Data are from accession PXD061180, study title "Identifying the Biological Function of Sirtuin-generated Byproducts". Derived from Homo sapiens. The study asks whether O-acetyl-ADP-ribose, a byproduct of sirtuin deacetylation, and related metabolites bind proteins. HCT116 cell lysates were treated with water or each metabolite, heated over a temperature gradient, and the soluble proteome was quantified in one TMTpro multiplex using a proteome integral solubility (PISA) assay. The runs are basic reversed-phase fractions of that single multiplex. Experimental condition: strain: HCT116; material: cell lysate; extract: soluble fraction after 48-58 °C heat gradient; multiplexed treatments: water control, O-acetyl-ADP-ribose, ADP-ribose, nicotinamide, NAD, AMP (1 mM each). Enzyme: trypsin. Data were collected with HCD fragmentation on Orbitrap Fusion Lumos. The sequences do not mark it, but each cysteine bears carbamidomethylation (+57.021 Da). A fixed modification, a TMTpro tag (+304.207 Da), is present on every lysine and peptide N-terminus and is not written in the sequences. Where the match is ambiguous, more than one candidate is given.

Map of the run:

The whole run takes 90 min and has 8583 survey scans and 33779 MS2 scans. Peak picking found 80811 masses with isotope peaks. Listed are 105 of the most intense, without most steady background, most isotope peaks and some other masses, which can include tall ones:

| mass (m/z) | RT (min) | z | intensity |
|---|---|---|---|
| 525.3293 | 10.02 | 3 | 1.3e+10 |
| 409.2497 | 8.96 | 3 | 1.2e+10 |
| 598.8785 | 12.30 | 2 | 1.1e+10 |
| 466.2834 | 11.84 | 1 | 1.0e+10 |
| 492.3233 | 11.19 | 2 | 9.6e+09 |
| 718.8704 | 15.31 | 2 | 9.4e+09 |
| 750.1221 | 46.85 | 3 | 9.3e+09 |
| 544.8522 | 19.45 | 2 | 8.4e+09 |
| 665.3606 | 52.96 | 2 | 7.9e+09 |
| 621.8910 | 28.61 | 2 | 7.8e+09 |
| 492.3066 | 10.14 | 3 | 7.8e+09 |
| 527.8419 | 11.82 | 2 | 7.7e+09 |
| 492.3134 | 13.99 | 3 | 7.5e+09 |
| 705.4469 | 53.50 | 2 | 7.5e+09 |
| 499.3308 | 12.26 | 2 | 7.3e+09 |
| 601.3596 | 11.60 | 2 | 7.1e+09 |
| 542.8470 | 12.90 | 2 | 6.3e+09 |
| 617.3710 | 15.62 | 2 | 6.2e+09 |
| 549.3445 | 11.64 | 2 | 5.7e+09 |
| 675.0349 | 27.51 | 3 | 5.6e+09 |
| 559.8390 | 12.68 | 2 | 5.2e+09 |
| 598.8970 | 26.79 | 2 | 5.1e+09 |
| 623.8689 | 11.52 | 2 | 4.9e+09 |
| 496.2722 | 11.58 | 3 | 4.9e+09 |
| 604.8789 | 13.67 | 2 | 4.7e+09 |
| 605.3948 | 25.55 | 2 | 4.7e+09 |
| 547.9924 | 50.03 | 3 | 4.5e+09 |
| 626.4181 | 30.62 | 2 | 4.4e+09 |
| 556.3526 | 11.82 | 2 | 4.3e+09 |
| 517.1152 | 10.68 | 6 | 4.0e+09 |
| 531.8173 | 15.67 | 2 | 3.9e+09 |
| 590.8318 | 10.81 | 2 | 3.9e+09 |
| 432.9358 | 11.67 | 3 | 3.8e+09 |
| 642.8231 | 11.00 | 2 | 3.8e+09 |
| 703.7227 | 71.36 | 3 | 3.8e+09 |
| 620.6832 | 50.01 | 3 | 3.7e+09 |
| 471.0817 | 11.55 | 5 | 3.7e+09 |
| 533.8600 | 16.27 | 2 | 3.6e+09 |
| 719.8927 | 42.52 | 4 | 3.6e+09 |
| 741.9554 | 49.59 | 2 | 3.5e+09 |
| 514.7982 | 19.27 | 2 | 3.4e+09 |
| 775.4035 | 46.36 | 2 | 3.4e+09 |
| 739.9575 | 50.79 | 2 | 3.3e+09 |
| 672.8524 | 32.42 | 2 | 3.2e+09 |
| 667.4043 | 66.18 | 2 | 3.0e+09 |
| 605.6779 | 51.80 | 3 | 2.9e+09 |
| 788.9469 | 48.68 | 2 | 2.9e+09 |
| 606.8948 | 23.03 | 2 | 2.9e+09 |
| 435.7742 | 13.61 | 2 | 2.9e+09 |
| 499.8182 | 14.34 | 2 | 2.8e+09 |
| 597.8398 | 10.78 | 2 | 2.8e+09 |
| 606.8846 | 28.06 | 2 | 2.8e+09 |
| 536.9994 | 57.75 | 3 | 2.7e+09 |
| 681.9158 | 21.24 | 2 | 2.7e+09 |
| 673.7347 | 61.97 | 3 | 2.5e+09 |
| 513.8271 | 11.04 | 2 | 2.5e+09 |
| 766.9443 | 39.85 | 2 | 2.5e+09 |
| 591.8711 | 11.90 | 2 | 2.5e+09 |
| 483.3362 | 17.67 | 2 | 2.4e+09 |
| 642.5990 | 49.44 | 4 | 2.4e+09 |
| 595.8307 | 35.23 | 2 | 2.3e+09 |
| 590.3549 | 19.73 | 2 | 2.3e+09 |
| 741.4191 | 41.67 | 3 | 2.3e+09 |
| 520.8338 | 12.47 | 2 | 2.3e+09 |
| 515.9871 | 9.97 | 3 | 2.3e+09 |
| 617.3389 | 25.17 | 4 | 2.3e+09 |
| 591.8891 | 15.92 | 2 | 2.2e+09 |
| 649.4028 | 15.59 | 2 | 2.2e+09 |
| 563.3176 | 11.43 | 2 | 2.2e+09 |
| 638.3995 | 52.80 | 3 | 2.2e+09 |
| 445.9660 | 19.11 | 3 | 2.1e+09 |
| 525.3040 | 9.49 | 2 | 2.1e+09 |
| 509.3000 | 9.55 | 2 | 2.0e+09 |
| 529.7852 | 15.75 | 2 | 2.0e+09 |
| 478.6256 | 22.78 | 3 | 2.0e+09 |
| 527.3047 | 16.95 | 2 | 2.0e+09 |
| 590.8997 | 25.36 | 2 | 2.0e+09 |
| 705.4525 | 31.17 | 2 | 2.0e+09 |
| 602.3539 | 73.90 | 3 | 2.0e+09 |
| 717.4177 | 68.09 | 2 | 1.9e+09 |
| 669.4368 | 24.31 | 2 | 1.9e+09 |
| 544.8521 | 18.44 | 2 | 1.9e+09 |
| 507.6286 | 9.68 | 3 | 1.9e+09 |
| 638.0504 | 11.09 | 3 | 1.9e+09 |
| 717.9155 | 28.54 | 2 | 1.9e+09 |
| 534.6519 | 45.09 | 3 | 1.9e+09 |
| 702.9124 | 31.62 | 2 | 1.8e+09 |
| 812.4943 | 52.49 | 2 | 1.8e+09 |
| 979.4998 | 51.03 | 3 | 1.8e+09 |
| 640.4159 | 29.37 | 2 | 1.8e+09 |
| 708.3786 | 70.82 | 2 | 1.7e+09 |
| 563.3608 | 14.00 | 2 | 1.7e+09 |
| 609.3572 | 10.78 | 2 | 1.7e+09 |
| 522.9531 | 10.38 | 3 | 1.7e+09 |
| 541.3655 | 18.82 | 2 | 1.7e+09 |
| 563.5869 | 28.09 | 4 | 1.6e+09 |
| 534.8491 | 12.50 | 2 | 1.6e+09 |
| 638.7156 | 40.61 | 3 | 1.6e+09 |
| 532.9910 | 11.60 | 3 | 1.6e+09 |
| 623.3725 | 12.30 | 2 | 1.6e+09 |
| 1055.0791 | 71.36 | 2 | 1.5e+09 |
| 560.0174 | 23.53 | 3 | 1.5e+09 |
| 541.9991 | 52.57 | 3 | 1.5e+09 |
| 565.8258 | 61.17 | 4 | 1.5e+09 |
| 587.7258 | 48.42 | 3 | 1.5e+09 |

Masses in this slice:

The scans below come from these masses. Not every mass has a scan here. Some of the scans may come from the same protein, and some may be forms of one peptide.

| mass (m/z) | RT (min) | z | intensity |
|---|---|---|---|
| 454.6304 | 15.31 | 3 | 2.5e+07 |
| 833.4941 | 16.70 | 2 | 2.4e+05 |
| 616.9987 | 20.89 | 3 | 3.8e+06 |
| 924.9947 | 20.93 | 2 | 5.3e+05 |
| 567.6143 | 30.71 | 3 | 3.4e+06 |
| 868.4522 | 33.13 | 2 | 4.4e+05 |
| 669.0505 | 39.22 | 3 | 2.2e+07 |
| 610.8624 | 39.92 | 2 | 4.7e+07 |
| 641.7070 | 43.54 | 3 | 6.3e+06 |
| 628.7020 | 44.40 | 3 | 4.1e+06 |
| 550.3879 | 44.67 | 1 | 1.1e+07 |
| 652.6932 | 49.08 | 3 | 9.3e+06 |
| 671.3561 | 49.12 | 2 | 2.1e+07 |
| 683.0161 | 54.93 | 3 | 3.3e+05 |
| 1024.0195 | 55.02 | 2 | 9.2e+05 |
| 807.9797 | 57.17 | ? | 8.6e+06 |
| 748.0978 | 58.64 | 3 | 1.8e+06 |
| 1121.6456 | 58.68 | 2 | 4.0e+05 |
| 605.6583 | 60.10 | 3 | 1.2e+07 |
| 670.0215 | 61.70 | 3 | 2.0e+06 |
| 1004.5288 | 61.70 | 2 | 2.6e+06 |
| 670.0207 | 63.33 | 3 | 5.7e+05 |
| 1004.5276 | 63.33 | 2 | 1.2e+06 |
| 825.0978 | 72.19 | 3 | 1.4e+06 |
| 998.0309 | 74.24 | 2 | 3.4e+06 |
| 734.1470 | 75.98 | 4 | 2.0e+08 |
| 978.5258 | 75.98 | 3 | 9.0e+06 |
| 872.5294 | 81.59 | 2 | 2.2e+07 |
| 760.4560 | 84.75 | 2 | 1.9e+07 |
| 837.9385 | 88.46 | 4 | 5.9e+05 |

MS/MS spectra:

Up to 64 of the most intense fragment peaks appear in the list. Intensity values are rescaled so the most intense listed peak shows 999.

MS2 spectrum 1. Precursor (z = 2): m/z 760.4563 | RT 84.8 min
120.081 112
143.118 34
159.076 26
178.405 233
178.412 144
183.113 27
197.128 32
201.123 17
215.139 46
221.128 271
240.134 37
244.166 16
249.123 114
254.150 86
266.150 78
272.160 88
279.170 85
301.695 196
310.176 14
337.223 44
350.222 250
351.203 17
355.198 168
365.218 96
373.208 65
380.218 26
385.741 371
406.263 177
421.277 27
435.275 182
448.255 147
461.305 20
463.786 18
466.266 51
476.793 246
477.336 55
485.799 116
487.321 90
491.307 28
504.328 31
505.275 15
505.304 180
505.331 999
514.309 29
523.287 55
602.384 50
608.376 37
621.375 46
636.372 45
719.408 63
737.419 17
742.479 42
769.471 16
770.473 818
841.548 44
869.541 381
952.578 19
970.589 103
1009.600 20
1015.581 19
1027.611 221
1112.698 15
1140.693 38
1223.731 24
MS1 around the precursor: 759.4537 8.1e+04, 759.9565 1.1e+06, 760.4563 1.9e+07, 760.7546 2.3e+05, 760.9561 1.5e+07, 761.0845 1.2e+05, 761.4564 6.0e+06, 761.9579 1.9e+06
Peak identities: 279.170 is y2 +FL | 380.218 is y3 +T | 1015.581 is y10 | 406.263 is b1 +T | 505.331 is b2 +V | 602.384 is b3 +P | 770.473 is b5 +PA | 869.541 is b6 +V | 970.589 is b7 +T | 1027.611 is b8 +G | 1140.693 is b9 +I | 487.321 is b2-H2O | 952.578 is b7-H2O | 1009.600 is b8-H2O | 1223.731 is b10-H2O | 477.336 is a2 | 742.479 is a5 | 841.548 is a6 | 1112.698 is a9 | 159.076 is internal TG | 183.113 is internal VT-H2O | 197.128 is internal VP | 201.123 is internal VT | 215.139 is internal IT | 221.128 is internal TF-CO | 249.123 is internal TF | 254.150 is internal AVT-H2O | 266.150 is internal PPA | 272.160 is internal AVT | 365.218 is internal VPPA | 373.208 is internal TGIT | 466.266 is internal PPAVT | 523.287 is internal PPAVTG | 120.081 is imm. F
Shortlist:
1. TVPPAVTGITFL (99%)

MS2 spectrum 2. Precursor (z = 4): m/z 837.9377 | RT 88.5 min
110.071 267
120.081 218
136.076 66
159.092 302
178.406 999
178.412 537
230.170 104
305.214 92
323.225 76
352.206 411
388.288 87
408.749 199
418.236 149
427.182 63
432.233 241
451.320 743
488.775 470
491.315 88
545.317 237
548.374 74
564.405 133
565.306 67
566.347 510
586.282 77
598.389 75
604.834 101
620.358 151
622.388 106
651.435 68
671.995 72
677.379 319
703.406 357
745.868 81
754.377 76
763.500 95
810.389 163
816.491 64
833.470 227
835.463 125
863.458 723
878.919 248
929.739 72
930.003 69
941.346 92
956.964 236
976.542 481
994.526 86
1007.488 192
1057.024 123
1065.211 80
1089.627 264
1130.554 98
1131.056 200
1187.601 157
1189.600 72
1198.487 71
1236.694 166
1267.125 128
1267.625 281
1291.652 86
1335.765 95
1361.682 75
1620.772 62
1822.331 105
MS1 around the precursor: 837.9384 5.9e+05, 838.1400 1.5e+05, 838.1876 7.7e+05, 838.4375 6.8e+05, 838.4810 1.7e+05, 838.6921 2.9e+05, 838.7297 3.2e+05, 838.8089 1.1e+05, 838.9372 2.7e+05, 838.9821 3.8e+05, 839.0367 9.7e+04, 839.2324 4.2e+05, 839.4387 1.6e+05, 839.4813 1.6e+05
Peak identities: 451.320 is y1 +K | 566.347 is y2 +D | 703.406 is y3 +H | 352.206 is y3²⁺ | 816.491 is y4 +I | 408.749 is y4²⁺ | 1189.600 is y7 +EED | 1361.682 is y9 +AT | 745.868 is y10²⁺ +E | 810.389 is y11²⁺ +E | 878.919 is y12²⁺ +H | 586.282 is y12³⁺ | 956.964 is y14²⁺ +GV | 1007.488 is y15²⁺ +T | 671.995 is y15³⁺ | 1057.024 is y16²⁺ +V | 1130.554 is y17²⁺ +F | 491.315 is b2 +SV | 620.358 is b3 +E | 677.379 is b4 +G | 863.458 is b5 +W | 976.542 is b6 +I | 1089.627 is b7 +L | 1236.694 is b8 +F | 1335.765 is b9 +V | 930.003 is b14²⁺ | 994.526 is b15²⁺ +E | 1267.125 is b20²⁺ | 835.463 is a5 | 110.071 is imm. H | 120.081 is imm. F | 159.092 is imm. W | 305.214 is cleaved tag | 1131.056 is y17²⁺ 13C | 1267.625 is b20²⁺ 13C
Shortlist:
1. SVEGWILFVTGVHEEATEEDIHDK (99%)

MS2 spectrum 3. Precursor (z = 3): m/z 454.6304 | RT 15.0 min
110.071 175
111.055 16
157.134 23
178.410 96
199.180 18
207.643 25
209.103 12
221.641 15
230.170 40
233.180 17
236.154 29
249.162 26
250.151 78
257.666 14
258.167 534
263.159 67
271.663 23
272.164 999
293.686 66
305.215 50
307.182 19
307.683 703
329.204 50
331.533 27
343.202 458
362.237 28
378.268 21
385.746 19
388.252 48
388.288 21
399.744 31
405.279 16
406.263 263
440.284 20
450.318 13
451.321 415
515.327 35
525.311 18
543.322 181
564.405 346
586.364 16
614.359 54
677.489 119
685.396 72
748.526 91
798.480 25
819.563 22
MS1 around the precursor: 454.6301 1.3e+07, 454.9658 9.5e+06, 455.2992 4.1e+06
Peak identities: 451.321 is y1 +K | 564.405 is y2 +L | 677.489 is y3 +L | 748.526 is y4 +A | 819.563 is y5 +A | 406.263 is b1 +T | 543.322 is b2 +H | 272.164 is b2²⁺ | 614.359 is b3 +A | 307.683 is b3²⁺ | 685.396 is b4 +A | 343.202 is b4²⁺ | 798.480 is b5 +L | 399.744 is b5²⁺ | 525.311 is b2-H2O | 263.159 is b2-H2O²⁺ | 378.268 is a1 | 515.327 is a2 | 586.364 is a3 | 209.103 is internal HA | 110.071 is imm. H | 305.215 is cleaved tag
Shortlist:
1. THAALLK (99%)

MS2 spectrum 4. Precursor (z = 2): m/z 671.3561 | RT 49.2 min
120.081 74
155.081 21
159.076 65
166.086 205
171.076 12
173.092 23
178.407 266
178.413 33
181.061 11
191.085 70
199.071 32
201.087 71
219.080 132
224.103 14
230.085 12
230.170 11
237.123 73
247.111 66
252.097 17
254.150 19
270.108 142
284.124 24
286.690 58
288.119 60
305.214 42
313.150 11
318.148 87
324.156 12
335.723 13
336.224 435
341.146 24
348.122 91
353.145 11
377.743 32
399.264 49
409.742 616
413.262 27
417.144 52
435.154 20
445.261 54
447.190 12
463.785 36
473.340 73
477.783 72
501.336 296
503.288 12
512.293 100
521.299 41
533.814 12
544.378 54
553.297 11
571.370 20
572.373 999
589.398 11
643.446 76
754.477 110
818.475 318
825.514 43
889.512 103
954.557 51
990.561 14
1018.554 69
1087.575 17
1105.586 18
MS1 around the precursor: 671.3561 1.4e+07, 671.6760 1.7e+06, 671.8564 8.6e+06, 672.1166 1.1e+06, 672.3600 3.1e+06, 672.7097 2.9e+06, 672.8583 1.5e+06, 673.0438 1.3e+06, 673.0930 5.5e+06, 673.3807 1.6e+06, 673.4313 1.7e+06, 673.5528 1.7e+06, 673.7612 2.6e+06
Peak identities: 166.086 is y1 +F | 237.123 is y2 +A | 324.156 is y3 +S | 501.336 is b2 +PV | 572.373 is b3 +A | 818.475 is b5 +VM(ox) | 889.512 is b6 +A | 1018.554 is b7 +E | 1105.586 is b8 +S | 754.477 is b5-CH4SO | 825.514 is b6-CH4SO | 954.557 is b7-CH4SO | 1087.575 is b8-H2O | 473.340 is a2 | 544.378 is a3 | 990.561 is a7 | 159.076 is internal SA | 173.092 is internal AE-CO | 191.085 is internal M(ox)A-CO | 201.087 is internal AE | 219.080 is internal M(ox)A | 247.111 is internal VM(ox) | 270.108 is internal AES-H2O | 288.119 is internal AES | 318.148 is internal AVM(ox) | 348.122 is internal M(ox)AE | 435.154 is internal M(ox)AES | 447.190 is internal VM(ox)AE | 120.081 is imm. F | 305.214 is cleaved tag
Shortlist:
1. PVAVM(ox)AESAF (99%)

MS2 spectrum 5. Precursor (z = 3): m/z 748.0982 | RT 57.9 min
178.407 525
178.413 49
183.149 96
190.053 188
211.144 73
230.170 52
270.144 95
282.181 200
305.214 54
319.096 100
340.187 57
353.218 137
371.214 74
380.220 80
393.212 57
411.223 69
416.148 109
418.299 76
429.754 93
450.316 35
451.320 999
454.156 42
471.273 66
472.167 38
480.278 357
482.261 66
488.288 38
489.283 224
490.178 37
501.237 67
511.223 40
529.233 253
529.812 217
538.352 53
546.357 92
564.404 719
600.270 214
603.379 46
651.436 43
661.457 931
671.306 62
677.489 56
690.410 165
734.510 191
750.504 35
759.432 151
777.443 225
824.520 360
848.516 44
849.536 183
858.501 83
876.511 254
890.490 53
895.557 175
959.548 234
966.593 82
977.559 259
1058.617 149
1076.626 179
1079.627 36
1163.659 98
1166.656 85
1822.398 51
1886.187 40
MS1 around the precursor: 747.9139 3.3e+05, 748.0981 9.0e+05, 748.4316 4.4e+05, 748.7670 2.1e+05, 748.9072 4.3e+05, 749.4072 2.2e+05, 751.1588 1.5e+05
Peak identities: 451.320 is y1 +K | 564.404 is y2 +L | 677.489 is y3 +L | 734.510 is y4 +G | 849.536 is y5 +D | 1079.627 is y7 +TE | 1166.656 is y8 +S | 418.299 is b1 +L | 546.357 is b2 +Q | 603.379 is b3 +G | 690.410 is b4 +S | 777.443 is b5 +S | 876.511 is b6 +V | 977.559 is b7 +T | 1076.626 is b8 +V | 1163.659 is b9 +S | 759.432 is b5-H2O | 858.501 is b6-H2O | 959.548 is b7-H2O | 1058.617 is b8-H2O | 848.516 is a6 | 305.214 is cleaved tag
Shortlist:
1. LQGSSVTVSTEDGLLK (99%)

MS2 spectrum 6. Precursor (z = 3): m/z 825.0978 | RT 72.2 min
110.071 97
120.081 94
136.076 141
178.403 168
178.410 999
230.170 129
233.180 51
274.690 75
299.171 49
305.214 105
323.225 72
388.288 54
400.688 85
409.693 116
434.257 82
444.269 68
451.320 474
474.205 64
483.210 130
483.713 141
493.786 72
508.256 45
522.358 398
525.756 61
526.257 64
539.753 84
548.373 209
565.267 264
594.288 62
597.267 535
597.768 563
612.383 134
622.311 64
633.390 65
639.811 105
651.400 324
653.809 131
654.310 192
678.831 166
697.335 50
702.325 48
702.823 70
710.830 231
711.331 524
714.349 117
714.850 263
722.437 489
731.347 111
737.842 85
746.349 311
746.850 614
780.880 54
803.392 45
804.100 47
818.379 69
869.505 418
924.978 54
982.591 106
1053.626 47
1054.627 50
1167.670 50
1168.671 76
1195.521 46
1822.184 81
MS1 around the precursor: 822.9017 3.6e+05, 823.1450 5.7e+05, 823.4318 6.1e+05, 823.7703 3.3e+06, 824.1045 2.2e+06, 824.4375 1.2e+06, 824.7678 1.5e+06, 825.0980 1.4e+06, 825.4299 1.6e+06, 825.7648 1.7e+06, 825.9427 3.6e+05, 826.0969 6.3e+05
Peak identities: 451.320 is y1 +K | 522.358 is y2 +A | 651.400 is y3 +E | 722.437 is y4 +A | 869.505 is y5 +F | 982.591 is y6 +L | 1053.626 is y7 +A | 1167.670 is y8 +N | 434.257 is b1 +E | 594.288 is b2 +C | 731.347 is b3 +H | 818.379 is b4 +S | 409.693 is b4²⁺ | 483.210 is b5²⁺ +M(ox) | 539.753 is b6²⁺ +L | 597.267 is b7²⁺ +D | 653.809 is b8²⁺ +I | 710.830 is b9²⁺ +N | 746.349 is b10²⁺ +A | 633.390 is y3-H2O | 400.688 is b4-H2O²⁺ | 474.205 is b5-H2O²⁺ | 737.842 is b10-NH3²⁺ | 299.171 is internal INA | 110.071 is imm. H | 120.081 is imm. F | 305.214 is cleaved tag | 483.713 is b5²⁺ 13C | 597.768 is b7²⁺ 13C | 654.310 is b8²⁺ 13C | 1054.627 is y7 13C
Shortlist:
1. ECHSM(ox)LDINALFAEAK (99%)

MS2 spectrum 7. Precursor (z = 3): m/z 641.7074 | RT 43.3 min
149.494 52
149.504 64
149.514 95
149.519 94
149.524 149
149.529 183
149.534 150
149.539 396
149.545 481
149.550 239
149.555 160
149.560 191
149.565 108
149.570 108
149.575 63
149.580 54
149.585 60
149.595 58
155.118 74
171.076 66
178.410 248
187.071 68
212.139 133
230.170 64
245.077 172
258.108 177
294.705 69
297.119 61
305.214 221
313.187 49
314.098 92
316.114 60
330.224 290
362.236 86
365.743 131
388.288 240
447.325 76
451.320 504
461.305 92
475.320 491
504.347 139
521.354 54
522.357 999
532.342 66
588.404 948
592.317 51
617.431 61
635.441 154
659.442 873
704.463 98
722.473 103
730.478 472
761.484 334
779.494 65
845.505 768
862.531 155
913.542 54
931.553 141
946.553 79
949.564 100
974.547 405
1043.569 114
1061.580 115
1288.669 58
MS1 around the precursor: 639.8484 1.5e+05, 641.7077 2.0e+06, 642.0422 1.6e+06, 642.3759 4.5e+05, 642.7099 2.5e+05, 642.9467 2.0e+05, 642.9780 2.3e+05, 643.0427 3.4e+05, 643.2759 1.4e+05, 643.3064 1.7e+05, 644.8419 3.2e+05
Peak identities: 451.320 is y1 +K | 522.357 is y2 +A | 635.441 is y3 +I | 722.473 is y4 +S | 779.494 is y5 +G | 862.531 is y6 +T(-h2o) | 949.564 is y7 +S | 362.236 is b1 +G | 475.320 is b2 +I | 588.404 is b3 +L | 659.442 is b4 +A | 730.478 is b5 +A | 845.505 is b6 +D | 974.547 is b7 +E | 1061.580 is b8 +S | 1288.669 is b11 +T(-h2o)GS | 504.347 is y2-H2O | 617.431 is y3-H2O | 704.463 is y4-H2O | 761.484 is y5-H2O | 931.553 is y7-H2O | 1043.569 is b8-H2O | 447.325 is a2 | 946.553 is a7 | 171.076 is internal ST(-h2o) | 187.071 is internal AD | 245.077 is internal DE | 258.108 is internal AAD | 316.114 is internal ADE | 305.214 is cleaved tag
Shortlist:
1. GILAADEST(-h2o)GSIAK (85%)
2. GILAADESTGS(-h2o)IAK (5%)

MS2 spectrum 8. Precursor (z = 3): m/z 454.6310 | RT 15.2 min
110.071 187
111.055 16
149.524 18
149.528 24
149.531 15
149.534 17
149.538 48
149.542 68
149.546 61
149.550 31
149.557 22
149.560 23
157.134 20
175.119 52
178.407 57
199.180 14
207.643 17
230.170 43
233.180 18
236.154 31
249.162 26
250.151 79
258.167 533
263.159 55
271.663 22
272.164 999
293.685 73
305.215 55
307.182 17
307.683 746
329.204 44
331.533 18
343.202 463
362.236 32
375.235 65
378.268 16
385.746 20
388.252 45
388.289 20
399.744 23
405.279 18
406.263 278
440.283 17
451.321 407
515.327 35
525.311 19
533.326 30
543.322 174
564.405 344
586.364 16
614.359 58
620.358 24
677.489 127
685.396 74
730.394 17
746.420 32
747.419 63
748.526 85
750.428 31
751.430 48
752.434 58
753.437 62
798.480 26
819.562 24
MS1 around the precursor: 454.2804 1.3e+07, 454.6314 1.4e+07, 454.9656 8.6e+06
The same precursor as scan 3 and at about the same time. The peaks in common include scan 3's b4²⁺, b5, b5²⁺, y1, y2, y3, y4 and y5.
Peak identities: 451.321 is y1 +K | 564.405 is y2 +L | 677.489 is y3 +L | 748.526 is y4 +A | 819.562 is y5 +A | 406.263 is b1 +T | 543.322 is b2 +H | 272.164 is b2²⁺ | 614.359 is b3 +A | 307.683 is b3²⁺ | 685.396 is b4 +A | 343.202 is b4²⁺ | 798.480 is b5 +L | 399.744 is b5²⁺ | 525.311 is b2-H2O | 263.159 is b2-H2O²⁺ | 378.268 is a1 | 515.327 is a2 | 586.364 is a3 | 110.071 is imm. H | 305.215 is cleaved tag
Shortlist:
1. THAALLK (99%)

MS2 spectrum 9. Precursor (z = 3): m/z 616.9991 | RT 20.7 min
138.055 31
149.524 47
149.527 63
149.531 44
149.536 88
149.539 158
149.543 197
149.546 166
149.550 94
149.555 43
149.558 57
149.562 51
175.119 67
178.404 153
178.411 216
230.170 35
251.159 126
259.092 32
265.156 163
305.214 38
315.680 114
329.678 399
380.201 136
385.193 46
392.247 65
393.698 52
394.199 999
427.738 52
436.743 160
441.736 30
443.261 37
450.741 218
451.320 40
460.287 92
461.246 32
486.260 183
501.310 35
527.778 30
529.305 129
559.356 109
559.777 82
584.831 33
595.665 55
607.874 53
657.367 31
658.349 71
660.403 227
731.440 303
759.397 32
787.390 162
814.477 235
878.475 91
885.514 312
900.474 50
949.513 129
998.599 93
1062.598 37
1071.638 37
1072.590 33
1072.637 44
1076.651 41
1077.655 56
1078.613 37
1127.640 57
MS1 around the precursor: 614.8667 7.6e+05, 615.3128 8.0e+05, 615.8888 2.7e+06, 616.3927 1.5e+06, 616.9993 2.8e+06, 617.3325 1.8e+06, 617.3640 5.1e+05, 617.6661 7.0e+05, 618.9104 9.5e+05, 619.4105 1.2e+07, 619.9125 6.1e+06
Peak identities: 175.119 is y1 +R | 460.287 is y4 +TAL | 559.356 is y5 +V | 660.403 is y6 +T | 731.440 is y7 +A | 878.475 is y8 +M(ox) | 949.513 is y9 +A | 1062.598 is y10 +I | 392.247 is b1 +S | 529.305 is b2 +H | 265.156 is b2²⁺ | 658.349 is b3 +E | 329.678 is b3²⁺ | 787.390 is b4 +E | 394.199 is b4²⁺ | 900.474 is b5 +I | 450.741 is b5²⁺ | 486.260 is b6²⁺ +A | 559.777 is b7²⁺ +M(ox) | 443.261 is y4-NH3 | 814.477 is y8-CH4SO | 885.514 is y9-CH4SO | 998.599 is y10-CH4SO | 1127.640 is y11-CH4SO | 385.193 is b4-H2O²⁺ | 441.736 is b5-H2O²⁺ | 501.310 is a2 | 759.397 is a4 | 595.665 is parent-CH4SO³⁺ | 259.092 is internal EE | 305.214 is cleaved tag
Shortlist:
1. SHEEIAM(ox)ATVTALR (99%)

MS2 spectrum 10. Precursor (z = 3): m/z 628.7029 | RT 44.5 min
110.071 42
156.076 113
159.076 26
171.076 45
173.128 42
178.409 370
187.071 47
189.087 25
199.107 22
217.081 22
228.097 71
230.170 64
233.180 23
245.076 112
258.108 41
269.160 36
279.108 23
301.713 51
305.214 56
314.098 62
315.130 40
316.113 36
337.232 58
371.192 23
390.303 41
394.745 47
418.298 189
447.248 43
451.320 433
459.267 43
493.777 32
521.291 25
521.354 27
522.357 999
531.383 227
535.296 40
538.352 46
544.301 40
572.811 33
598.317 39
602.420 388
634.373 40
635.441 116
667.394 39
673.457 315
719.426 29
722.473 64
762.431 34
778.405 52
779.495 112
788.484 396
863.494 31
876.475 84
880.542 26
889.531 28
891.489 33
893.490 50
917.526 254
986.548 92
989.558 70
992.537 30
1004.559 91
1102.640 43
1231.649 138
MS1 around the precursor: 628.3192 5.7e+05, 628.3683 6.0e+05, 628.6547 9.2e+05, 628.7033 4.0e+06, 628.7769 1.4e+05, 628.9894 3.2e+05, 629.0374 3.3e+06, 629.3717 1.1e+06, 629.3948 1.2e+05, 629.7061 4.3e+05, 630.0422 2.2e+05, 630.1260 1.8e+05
Against scan 7, this peptide measures about 39.01 Da lighter. Recurring here: that scan's y1, y2, y3, y4 and y5.
Peak identities: 451.320 is y1 +K | 522.357 is y2 +A | 635.441 is y3 +I | 722.473 is y4 +S | 779.495 is y5 +G | 880.542 is y6 +T | 418.298 is b1 +I | 531.383 is b2 +L | 602.420 is b3 +A | 673.457 is b4 +A | 788.484 is b5 +D | 917.526 is b6 +E | 1004.559 is b7 +S | 986.548 is b7-H2O | 1231.649 is b10-H2O | 390.303 is a1 | 889.531 is a6 | 159.076 is internal TG | 171.076 is internal ST-H2O | 187.071 is internal AD | 189.087 is internal ST | 217.081 is internal ES | 245.076 is internal DE | 258.108 is internal AAD | 316.113 is internal ADE | 371.192 is internal LAAD | 305.214 is cleaved tag
Shortlist:
1. ILAADESTGSIAK (99%)

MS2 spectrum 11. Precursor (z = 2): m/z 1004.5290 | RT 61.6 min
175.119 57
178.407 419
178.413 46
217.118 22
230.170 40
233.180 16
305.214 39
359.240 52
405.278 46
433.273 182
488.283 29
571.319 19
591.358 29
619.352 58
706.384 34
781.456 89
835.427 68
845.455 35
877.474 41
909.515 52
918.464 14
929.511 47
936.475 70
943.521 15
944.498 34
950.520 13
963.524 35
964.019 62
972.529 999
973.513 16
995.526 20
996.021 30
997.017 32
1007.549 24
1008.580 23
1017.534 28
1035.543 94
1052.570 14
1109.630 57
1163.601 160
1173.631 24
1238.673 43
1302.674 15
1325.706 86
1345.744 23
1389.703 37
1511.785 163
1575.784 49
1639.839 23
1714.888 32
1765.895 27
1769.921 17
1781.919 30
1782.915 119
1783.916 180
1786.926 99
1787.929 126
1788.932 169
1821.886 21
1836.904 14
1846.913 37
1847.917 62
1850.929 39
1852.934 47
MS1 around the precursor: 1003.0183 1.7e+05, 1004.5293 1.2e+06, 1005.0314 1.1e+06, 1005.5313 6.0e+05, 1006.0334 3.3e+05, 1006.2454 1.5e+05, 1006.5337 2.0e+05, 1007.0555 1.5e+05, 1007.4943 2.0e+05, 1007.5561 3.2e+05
Peak identities: 175.119 is y1 +R | 359.240 is y3 +AL | 488.283 is y4 +E | 845.455 is y7 +PIM(ox) | 973.513 is y8 +Q | 1173.631 is y10 +TV | 1302.674 is y11 +E | 1389.703 is y12 +S | 1575.784 is y13 +W | 433.273 is b1 +Q | 619.352 is b2 +W | 706.384 is b3 +S | 835.427 is b4 +E | 936.475 is b5 +T | 1035.543 is b6 +V | 1163.601 is b7 +Q | 571.319 is y5-CH4SO | 781.456 is y7-CH4SO | 909.515 is y8-CH4SO | 1008.580 is y9-CH4SO | 1109.630 is y10-CH4SO | 1238.673 is y11-CH4SO | 1325.706 is y12-CH4SO | 1511.785 is y13-CH4SO | 918.464 is b5-H2O | 1017.534 is b6-H2O | 405.278 is a1 | 591.358 is a2 | 1007.549 is a6 | 972.529 is parent-CH4SO²⁺ | 995.526 is parent-H2O²⁺ | 996.021 is parent-NH3²⁺ | 305.214 is cleaved tag
Shortlist:
1. QWSETVQPIM(ox)EALR (95%)

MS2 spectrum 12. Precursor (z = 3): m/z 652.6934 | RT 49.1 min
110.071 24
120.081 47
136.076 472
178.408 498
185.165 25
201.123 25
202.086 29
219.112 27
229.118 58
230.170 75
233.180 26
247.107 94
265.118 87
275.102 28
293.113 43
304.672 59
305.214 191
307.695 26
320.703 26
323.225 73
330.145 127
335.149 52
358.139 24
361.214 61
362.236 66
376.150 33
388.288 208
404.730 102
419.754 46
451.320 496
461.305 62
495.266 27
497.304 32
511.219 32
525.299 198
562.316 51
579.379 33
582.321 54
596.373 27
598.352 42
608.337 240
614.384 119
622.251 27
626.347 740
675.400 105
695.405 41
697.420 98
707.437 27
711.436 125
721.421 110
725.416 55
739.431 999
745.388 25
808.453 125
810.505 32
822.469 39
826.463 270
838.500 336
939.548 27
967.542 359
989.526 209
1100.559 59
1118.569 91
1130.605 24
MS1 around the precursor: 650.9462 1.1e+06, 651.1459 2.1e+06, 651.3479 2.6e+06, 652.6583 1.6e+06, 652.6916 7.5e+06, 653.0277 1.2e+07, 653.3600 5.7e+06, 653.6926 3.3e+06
Peak identities: 451.320 is y1 +K | 614.384 is y2 +Y | 307.695 is y2²⁺ | 697.420 is y3 +T(-h2o) | 826.463 is y4 +E | 989.526 is y5 +Y | 495.266 is y5²⁺ | 1118.569 is y6 +E | 362.236 is b1 +G | 525.299 is b2 +Y | 626.347 is b3 +T | 739.431 is b4 +L | 838.500 is b5 +V | 967.542 is b6 +E | 1130.605 is b7 +Y | 596.373 is y2-H2O | 808.453 is y4-H2O | 404.730 is y4-H2O²⁺ | 1100.559 is y6-H2O | 608.337 is b3-H2O | 721.421 is b4-H2O | 497.304 is a2 | 598.352 is a3 | 711.436 is a4 | 810.505 is a5 | 939.548 is a6 | 201.123 is internal VE-CO | 219.112 is internal T(-h2o)Y-CO | 229.118 is internal VE | 247.107 is internal T(-h2o)Y | 265.118 is internal YT | 275.102 is internal EY-H2O | 293.113 is internal EY | 358.139 is internal YET(-h2o)-H2O | 376.150 is internal YET(-h2o) | 136.076 is imm. Y | 305.214 is cleaved tag
Shortlist:
1. GYTLVEYET(-h2o)YK (85%)
2. GYTLVEYE(-h2o)TYK (5%)

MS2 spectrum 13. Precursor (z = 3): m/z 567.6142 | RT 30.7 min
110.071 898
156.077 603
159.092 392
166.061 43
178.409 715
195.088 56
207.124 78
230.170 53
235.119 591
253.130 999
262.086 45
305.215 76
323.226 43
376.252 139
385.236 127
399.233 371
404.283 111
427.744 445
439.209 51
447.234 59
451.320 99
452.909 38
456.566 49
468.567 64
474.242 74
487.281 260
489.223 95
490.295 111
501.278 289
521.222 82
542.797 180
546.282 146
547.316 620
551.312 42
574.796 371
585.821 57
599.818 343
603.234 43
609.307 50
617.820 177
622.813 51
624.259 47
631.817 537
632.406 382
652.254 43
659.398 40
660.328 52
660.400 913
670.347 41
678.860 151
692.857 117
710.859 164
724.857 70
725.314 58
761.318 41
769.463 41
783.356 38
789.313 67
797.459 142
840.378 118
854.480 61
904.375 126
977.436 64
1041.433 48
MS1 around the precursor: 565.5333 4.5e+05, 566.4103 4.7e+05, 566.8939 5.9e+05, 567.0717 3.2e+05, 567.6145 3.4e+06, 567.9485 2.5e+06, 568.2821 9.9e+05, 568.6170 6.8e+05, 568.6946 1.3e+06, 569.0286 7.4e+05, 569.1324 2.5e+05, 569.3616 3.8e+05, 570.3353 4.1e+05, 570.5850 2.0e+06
Peak identities: 156.077 is y1 +H | 253.130 is y2 +P | 439.209 is y3 +W | 904.375 is y7 | 1041.433 is y8 +H | 521.222 is y8²⁺ | 376.252 is b1 +A | 490.295 is b2 +N | 547.316 is b3 +G | 660.400 is b4 +L | 797.459 is b5 +H | 399.233 is b5²⁺ | 854.480 is b6 +G | 427.744 is b6²⁺ | 501.278 is b7²⁺ +F | 574.796 is b8²⁺ +M(ox) | 631.817 is b9²⁺ +N | 724.857 is b10²⁺ +W | 235.119 is y2-H2O | 783.356 is y6-CH4SO | 840.378 is y7-CH4SO | 977.436 is y8-CH4SO | 489.223 is y8-CH4SO²⁺ | 622.813 is b9-H2O²⁺ | 632.406 is a4 | 769.463 is a5 | 546.282 is parent-CH4SO³⁺ | 195.088 is internal HG | 262.086 is internal M(ox)N | 110.071 is imm. H | 159.092 is imm. W | 305.215 is cleaved tag
Shortlist:
1. ANGLHGFM(ox)NWPH (99%)

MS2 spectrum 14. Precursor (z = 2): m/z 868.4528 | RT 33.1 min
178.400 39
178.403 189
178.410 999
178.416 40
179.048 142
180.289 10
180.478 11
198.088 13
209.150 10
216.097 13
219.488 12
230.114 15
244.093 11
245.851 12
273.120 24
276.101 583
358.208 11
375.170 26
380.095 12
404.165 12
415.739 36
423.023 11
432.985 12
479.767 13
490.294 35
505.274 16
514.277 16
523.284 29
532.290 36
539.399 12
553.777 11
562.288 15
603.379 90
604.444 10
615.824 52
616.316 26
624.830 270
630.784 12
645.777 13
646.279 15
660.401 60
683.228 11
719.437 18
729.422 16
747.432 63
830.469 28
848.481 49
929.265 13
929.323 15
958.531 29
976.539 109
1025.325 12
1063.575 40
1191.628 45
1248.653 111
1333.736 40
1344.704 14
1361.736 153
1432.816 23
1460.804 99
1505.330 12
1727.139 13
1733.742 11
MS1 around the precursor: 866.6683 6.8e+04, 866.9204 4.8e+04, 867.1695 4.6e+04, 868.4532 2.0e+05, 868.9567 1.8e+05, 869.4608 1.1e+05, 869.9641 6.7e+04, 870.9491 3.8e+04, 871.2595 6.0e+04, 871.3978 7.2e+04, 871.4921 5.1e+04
Peak identities: 179.048 is y1 +C | 276.101 is y2 +P | 375.170 is y3 +V | 490.294 is b2 +GQ | 603.379 is b3 +L | 660.401 is b4 +G | 747.432 is b5 +S | 848.481 is b6 +T | 976.539 is b7 +Q | 1063.575 is b8 +S | 1191.628 is b9 +Q | 1248.653 is b10 +G | 1361.736 is b11 +L | 1460.804 is b12 +V | 729.422 is b5-H2O | 830.469 is b6-H2O | 958.531 is b7-H2O | 1344.704 is b11-NH3 | 719.437 is a5 | 1333.736 is a11 | 1432.816 is a12 | 198.088 is internal QS-H2O | 216.097 is internal QS | 230.114 is internal TQ | 273.120 is internal SQG
Shortlist:
1. GQLGSTQSQGLVPC (99%)

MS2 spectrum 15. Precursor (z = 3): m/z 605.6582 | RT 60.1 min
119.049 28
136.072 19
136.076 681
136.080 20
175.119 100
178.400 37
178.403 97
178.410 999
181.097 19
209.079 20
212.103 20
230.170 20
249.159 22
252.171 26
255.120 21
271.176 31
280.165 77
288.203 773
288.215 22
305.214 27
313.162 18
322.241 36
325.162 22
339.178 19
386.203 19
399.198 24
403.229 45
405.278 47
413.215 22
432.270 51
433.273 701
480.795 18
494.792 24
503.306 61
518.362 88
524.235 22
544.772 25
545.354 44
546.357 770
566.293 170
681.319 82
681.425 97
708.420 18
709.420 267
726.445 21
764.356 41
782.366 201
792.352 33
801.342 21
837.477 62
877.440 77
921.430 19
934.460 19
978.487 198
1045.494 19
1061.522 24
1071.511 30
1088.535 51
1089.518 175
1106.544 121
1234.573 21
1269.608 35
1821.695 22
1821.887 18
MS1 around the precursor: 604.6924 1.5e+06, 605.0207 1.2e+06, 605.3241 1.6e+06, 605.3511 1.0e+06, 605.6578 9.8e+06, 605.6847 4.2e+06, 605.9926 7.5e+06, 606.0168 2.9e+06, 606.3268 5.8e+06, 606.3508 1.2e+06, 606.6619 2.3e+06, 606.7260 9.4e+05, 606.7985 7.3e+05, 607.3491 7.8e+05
Peak identities: 175.119 is y1 +R | 288.203 is y2 +I | 403.229 is y3 +D | 566.293 is y4 +Y | 681.319 is y5 +D | 782.366 is y6 +T | 978.487 is y8 +T(-h2o)L | 1106.544 is y9 +Q | 1269.608 is y10 +Y | 433.273 is b1 +Q | 546.357 is b2 +L | 709.420 is b3 +Y | 837.477 is b4 +Q | 271.176 is y2-NH3 | 386.203 is y3-NH3 | 764.356 is y6-H2O | 877.440 is y7-H2O | 1088.535 is y9-H2O | 1089.518 is y9-NH3 | 544.772 is y9-H2O²⁺ | 405.278 is a1 | 518.362 is a2 | 681.425 is a3 | 212.103 is internal QT(-h2o) | 136.076 is imm. Y | 305.214 is cleaved tag
Shortlist:
1. QLYQT(-h2o)LTDYDIR (65%)
2. QLYQTLT(-h2o)DYDIR (15%)

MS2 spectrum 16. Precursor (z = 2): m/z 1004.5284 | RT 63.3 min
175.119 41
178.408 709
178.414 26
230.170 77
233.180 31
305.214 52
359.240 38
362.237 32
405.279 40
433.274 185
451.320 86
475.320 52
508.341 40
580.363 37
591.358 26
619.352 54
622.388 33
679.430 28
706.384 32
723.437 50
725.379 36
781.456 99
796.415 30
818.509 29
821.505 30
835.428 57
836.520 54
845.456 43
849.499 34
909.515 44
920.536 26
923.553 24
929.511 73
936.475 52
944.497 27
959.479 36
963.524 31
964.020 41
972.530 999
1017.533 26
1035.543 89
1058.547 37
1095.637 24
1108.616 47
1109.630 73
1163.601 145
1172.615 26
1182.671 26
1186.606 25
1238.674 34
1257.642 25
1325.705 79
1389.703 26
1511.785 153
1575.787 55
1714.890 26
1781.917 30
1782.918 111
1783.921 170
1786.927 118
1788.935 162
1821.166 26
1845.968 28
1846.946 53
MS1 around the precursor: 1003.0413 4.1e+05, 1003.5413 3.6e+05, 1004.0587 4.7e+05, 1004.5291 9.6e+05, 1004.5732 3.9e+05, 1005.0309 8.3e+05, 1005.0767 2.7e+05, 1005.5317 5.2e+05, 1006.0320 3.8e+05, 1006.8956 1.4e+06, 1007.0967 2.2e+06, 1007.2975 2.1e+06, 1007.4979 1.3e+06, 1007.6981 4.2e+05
Same precursor as scan 11, but 2 min later. Shared peaks include that scan's b5, b6, b7, y1, y3, y7, y12 and y13.
Peak identities: 175.119 is y1 +R | 359.240 is y3 +AL | 845.456 is y7 | 1389.703 is y12 | 1575.787 is y13 +W | 433.274 is b1 +Q | 619.352 is b2 +W | 706.384 is b3 +S | 835.428 is b4 +E | 936.475 is b5 +T | 1035.543 is b6 +V | 1163.601 is b7 +Q | 781.456 is y7-CH4SO | 909.515 is y8-CH4SO | 1109.630 is y10-CH4SO | 1238.674 is y11-CH4SO | 1325.705 is y12-CH4SO | 1511.785 is y13-CH4SO | 1017.533 is b6-H2O | 405.279 is a1 | 591.358 is a2 | 972.530 is parent-CH4SO²⁺ | 305.214 is cleaved tag
Shortlist:
1. QWSETVQPIM(ox)EALR (98%)

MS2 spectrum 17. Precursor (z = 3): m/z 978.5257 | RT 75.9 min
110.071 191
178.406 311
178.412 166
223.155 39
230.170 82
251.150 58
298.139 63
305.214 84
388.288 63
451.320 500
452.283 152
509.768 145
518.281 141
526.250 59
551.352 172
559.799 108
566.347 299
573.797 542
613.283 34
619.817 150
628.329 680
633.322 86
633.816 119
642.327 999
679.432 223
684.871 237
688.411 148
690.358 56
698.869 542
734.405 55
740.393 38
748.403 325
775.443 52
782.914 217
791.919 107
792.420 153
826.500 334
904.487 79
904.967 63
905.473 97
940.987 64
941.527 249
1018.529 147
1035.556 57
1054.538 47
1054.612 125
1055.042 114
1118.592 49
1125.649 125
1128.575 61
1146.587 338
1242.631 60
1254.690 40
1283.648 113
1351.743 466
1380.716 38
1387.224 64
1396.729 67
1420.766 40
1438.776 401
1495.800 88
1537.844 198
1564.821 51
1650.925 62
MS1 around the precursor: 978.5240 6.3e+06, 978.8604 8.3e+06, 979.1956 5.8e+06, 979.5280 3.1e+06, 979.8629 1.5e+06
Peak identities: 451.320 is y1 +K | 566.347 is y2 +D | 679.432 is y3 +L | 826.500 is y4 +F | 941.527 is y5 +D | 1054.612 is y6 +L | 1125.649 is y7 +A | 1254.690 is y8 +E | 1351.743 is y9 +P | 1438.776 is y10 +S | 1537.844 is y11 +V | 1650.925 is y12 +L | 452.283 is b1 +F | 551.352 is b2 +V | 688.411 is b3 +H | 775.443 is b4 +S | 904.487 is b5 +E | 1018.529 is b6 +N | 509.768 is b6²⁺ | 1146.587 is b7 +Q | 573.797 is b7²⁺ | 1283.648 is b8 +H | 642.327 is b8²⁺ | 1396.729 is b9 +L | 698.869 is b9²⁺ | 1495.800 is b10 +V | 748.403 is b10²⁺ | 791.919 is b11²⁺ +S | 904.967 is b13²⁺ +PE | 1054.538 is b16²⁺ +ALD | 1420.766 is y10-H2O | 1128.575 is b7-H2O | 633.322 is b8-H2O²⁺ | 633.816 is b8-NH3²⁺ | 690.358 is b9-NH3²⁺ | 1564.821 is b11-H2O | 782.914 is b11-H2O²⁺ | 1118.592 is a7 | 223.155 is internal HL-CO | 251.150 is internal HL | 298.139 is internal PEA | 526.250 is internal PEALD | 110.071 is imm. H | 305.214 is cleaved tag | 792.420 is b11²⁺ 13C | 905.473 is b13²⁺ 13C | 1055.042 is b16²⁺ 13C
Shortlist:
1. FVHSENQHLVSPEALDFLDK (99%)

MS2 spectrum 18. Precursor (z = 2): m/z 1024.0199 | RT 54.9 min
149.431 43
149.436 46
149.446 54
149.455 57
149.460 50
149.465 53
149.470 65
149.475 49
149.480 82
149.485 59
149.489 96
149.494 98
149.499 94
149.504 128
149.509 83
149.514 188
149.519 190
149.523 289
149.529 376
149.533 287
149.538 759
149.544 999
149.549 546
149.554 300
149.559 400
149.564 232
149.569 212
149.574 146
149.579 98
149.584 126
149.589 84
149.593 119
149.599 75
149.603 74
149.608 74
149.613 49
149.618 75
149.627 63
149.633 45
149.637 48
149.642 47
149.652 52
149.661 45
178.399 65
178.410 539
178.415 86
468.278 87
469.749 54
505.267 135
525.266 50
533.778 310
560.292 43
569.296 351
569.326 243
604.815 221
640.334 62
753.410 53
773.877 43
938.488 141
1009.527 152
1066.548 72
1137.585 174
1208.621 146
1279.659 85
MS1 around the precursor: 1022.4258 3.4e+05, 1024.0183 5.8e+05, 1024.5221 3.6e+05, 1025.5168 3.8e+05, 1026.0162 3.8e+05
Peak identities: 468.278 is b1 +Y | 569.326 is b2 +T | 753.410 is b4 +PS | 938.488 is b6 +GQ | 1009.527 is b7 +A | 1066.548 is b8 +G | 1137.585 is b9 +A | 1208.621 is b10 +A | 1279.659 is b11 +A
Shortlist:
1. YTPSGQAGAAASESLFVS (90%)

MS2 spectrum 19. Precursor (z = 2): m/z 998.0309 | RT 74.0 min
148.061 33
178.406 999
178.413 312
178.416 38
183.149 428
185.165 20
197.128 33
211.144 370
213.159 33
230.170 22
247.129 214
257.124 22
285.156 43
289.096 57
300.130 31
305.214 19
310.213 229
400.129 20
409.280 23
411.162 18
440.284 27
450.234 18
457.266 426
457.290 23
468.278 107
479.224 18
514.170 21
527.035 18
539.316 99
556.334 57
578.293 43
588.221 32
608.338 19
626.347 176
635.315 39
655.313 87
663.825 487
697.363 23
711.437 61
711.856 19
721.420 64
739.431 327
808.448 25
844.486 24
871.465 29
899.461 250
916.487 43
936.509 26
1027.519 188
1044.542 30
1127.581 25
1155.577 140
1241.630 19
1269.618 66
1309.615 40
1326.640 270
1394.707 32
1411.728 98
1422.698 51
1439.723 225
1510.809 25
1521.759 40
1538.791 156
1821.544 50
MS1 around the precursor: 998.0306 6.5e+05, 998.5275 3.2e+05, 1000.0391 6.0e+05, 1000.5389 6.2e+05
Peak identities: 148.061 is y1 +E | 247.129 is y2 +V | 457.266 is y4 +PI | 556.334 is y5 +V | 468.278 is b1 +Y | 539.316 is b2 +A | 626.347 is b3 +S | 739.431 is b4 +I | 899.461 is b5 +C | 1027.519 is b6 +Q | 1155.577 is b7 +Q | 1269.618 is b8 +N | 1326.640 is b9 +G | 1439.723 is b10 +I | 1538.791 is b11 +V | 608.338 is b3-H2O | 721.420 is b4-H2O | 1309.615 is b9-NH3 | 1422.698 is b10-NH3 | 1521.759 is b11-NH3 | 440.284 is a1 | 711.437 is a4 | 871.465 is a5 | 1127.581 is a7 | 1241.630 is a8 | 1411.728 is a10 | 1510.809 is a11 | 183.149 is internal PI-CO | 185.165 is internal IV-CO | 197.128 is internal VP | 211.144 is internal PI | 213.159 is internal IV | 257.124 is internal QQ | 285.156 is internal NGI | 289.096 is internal CQ | 300.130 is internal QNG | 310.213 is internal IVP | 409.280 is internal VPIV | 305.214 is cleaved tag
Shortlist:
1. YASICQQNGIVPIVE (90%)
2. YASICQQNGLVPIVE (5%)

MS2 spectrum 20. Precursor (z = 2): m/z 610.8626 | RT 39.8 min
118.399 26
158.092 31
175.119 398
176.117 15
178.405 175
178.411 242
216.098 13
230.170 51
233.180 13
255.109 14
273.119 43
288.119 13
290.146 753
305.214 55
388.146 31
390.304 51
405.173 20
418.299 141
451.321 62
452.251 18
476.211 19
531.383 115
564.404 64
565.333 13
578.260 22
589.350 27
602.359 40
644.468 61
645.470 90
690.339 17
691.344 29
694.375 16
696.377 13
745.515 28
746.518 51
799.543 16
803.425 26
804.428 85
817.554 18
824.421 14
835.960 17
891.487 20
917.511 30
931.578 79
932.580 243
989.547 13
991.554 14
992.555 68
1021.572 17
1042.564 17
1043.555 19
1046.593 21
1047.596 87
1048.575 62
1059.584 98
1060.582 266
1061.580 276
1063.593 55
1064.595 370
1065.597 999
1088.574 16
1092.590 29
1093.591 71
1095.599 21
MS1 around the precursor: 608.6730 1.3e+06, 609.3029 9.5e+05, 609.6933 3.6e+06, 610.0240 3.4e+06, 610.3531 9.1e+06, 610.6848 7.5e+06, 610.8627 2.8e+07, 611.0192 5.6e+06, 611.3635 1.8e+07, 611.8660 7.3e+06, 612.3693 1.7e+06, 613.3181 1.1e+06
Peak identities: 175.119 is y1 +R | 290.146 is y2 +D | 405.173 is y3 +D | 476.211 is y4 +A | 690.339 is y6 +LT | 803.425 is y7 +L | 418.299 is b1 +L | 531.383 is b2 +L | 644.468 is b3 +L | 745.515 is b4 +T | 931.578 is b6 +AD | 158.092 is y1-NH3 | 273.119 is y2-NH3 | 388.146 is y3-NH3 | 390.304 is a1 | 288.119 is internal TAD | 305.214 is cleaved tag
Shortlist:
1. LLLTADDR (99%)

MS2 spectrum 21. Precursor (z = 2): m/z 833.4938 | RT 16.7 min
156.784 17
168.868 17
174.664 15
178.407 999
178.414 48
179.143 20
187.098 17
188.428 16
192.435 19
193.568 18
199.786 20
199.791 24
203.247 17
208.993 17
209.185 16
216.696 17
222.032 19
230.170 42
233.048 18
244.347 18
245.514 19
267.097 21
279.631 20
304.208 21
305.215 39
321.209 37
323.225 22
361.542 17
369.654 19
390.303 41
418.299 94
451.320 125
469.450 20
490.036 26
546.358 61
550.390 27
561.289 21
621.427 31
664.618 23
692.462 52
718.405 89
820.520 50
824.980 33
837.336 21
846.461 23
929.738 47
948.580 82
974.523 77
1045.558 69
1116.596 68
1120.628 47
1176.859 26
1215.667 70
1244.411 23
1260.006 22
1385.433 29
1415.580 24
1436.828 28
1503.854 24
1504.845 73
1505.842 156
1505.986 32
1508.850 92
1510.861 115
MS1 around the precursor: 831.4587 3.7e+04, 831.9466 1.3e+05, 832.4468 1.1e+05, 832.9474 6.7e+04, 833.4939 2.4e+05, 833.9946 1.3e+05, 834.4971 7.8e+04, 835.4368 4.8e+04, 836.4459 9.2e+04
Peak identities: 451.320 is y1 +K | 550.390 is y2 +V | 621.427 is y3 +A | 692.462 is y4 +A | 820.520 is y5 +Q | 948.580 is y7 +GA | 1120.628 is y9 +GD | 418.299 is b1 +I | 546.358 is b2 +Q | 718.405 is b4 +GD | 846.461 is b6 +GA | 974.523 is b7 +Q | 1045.558 is b8 +A | 1116.596 is b9 +A | 1215.667 is b10 +V | 390.303 is a1 | 824.980 is parent-NH3²⁺ | 305.215 is cleaved tag
Shortlist:
1. IQGDGAQAAVK (99%)

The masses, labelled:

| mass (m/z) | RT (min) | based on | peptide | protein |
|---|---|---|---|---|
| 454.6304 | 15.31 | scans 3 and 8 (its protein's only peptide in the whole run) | THAALLK | CMTM7 (rests on one peptide) |
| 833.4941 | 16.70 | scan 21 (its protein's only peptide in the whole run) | IQGDGAQAAVK | CAMK4 (rests on one peptide) |
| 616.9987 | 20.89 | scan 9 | SHEEIAM(ox)ATVTALR | ALDOA |
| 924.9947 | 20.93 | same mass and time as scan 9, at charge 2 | SHEEIAM(ox)ATVTALR | ALDOA |
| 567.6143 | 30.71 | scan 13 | ANGLHGFM(ox)NWPH | QTRT1 |
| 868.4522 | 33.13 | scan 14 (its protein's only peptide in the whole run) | GQLGSTQSQGLVPC | NUP188 (rests on one peptide) |
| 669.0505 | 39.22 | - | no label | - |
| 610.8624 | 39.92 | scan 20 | LLLTADDR | ALDOA |
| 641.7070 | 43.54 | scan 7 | GILAADEST(-h2o)GSIAK (site uncertain) | ALDOA |
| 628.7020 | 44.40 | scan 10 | ILAADESTGSIAK | ALDOA |
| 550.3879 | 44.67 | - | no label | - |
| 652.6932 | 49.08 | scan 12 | GYTLVEYET(-h2o)YK (site uncertain) | RBM8A |
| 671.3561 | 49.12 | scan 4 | PVAVM(ox)AESAF | COPS8 |
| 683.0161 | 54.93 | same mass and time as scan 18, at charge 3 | YTPSGQAGAAASESLFVS | ALDOA |
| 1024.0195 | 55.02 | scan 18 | YTPSGQAGAAASESLFVS | ALDOA |
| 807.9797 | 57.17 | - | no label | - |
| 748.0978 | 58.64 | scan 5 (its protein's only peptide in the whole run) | LQGSSVTVSTEDGLLK | FAM185A (rests on one peptide) |
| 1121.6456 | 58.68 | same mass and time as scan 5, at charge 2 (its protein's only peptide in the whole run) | LQGSSVTVSTEDGLLK | FAM185A (rests on one peptide) |
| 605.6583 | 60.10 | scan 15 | QLYQT(-h2o)LTDYDIR (uncertain) | CSNK2A1 (or a close relative), if the peptide is right |
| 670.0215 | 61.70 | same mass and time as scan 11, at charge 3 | QWSETVQPIM(ox)EALR | COPS8 |
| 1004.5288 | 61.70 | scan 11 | QWSETVQPIM(ox)EALR | COPS8 |
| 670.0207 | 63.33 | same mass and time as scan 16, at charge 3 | QWSETVQPIM(ox)EALR | COPS8 |
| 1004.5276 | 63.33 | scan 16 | QWSETVQPIM(ox)EALR | COPS8 |
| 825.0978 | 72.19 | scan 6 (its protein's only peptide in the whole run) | ECHSM(ox)LDINALFAEAK | BLOC1S6 (rests on one peptide) |
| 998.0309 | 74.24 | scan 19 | YASICQQNGIVPIVE | ALDOA (or a close relative) |
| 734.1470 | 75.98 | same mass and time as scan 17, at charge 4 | FVHSENQHLVSPEALDFLDK | CSNK2A1 (or a close relative) |
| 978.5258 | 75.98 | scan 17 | FVHSENQHLVSPEALDFLDK | CSNK2A1 (or a close relative) |
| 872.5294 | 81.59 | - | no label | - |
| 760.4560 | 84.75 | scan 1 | TVPPAVTGITFL | ALDOA |
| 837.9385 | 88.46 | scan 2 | SVEGWILFVTGVHEEATEEDIHDK | RBM8A |

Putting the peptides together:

- Scans 1, 7, 9, 10, 18, 19 and 20: 7 peptides of Fructose-bisphosphate aldolase A (ALDOA, P04075). These scans cover residues 29-42, 62-69, 174-188, 245-258, 260-271 and 343-360 of its 364 residues. 1 of the peptides could also come from a close relative.
- Scans 2 and 12: 2 peptides of RNA-binding protein 8A (RBM8A, Q9Y5S9). These scans cover residues 69-92 and 115-125 of its 174 residues.
- Scans 4, 11 and 16: 2 peptides of COP9 signalosome complex subunit 8 (COPS8, Q99627). These scans cover residues 2-11 and 97-110 of its 209 residues.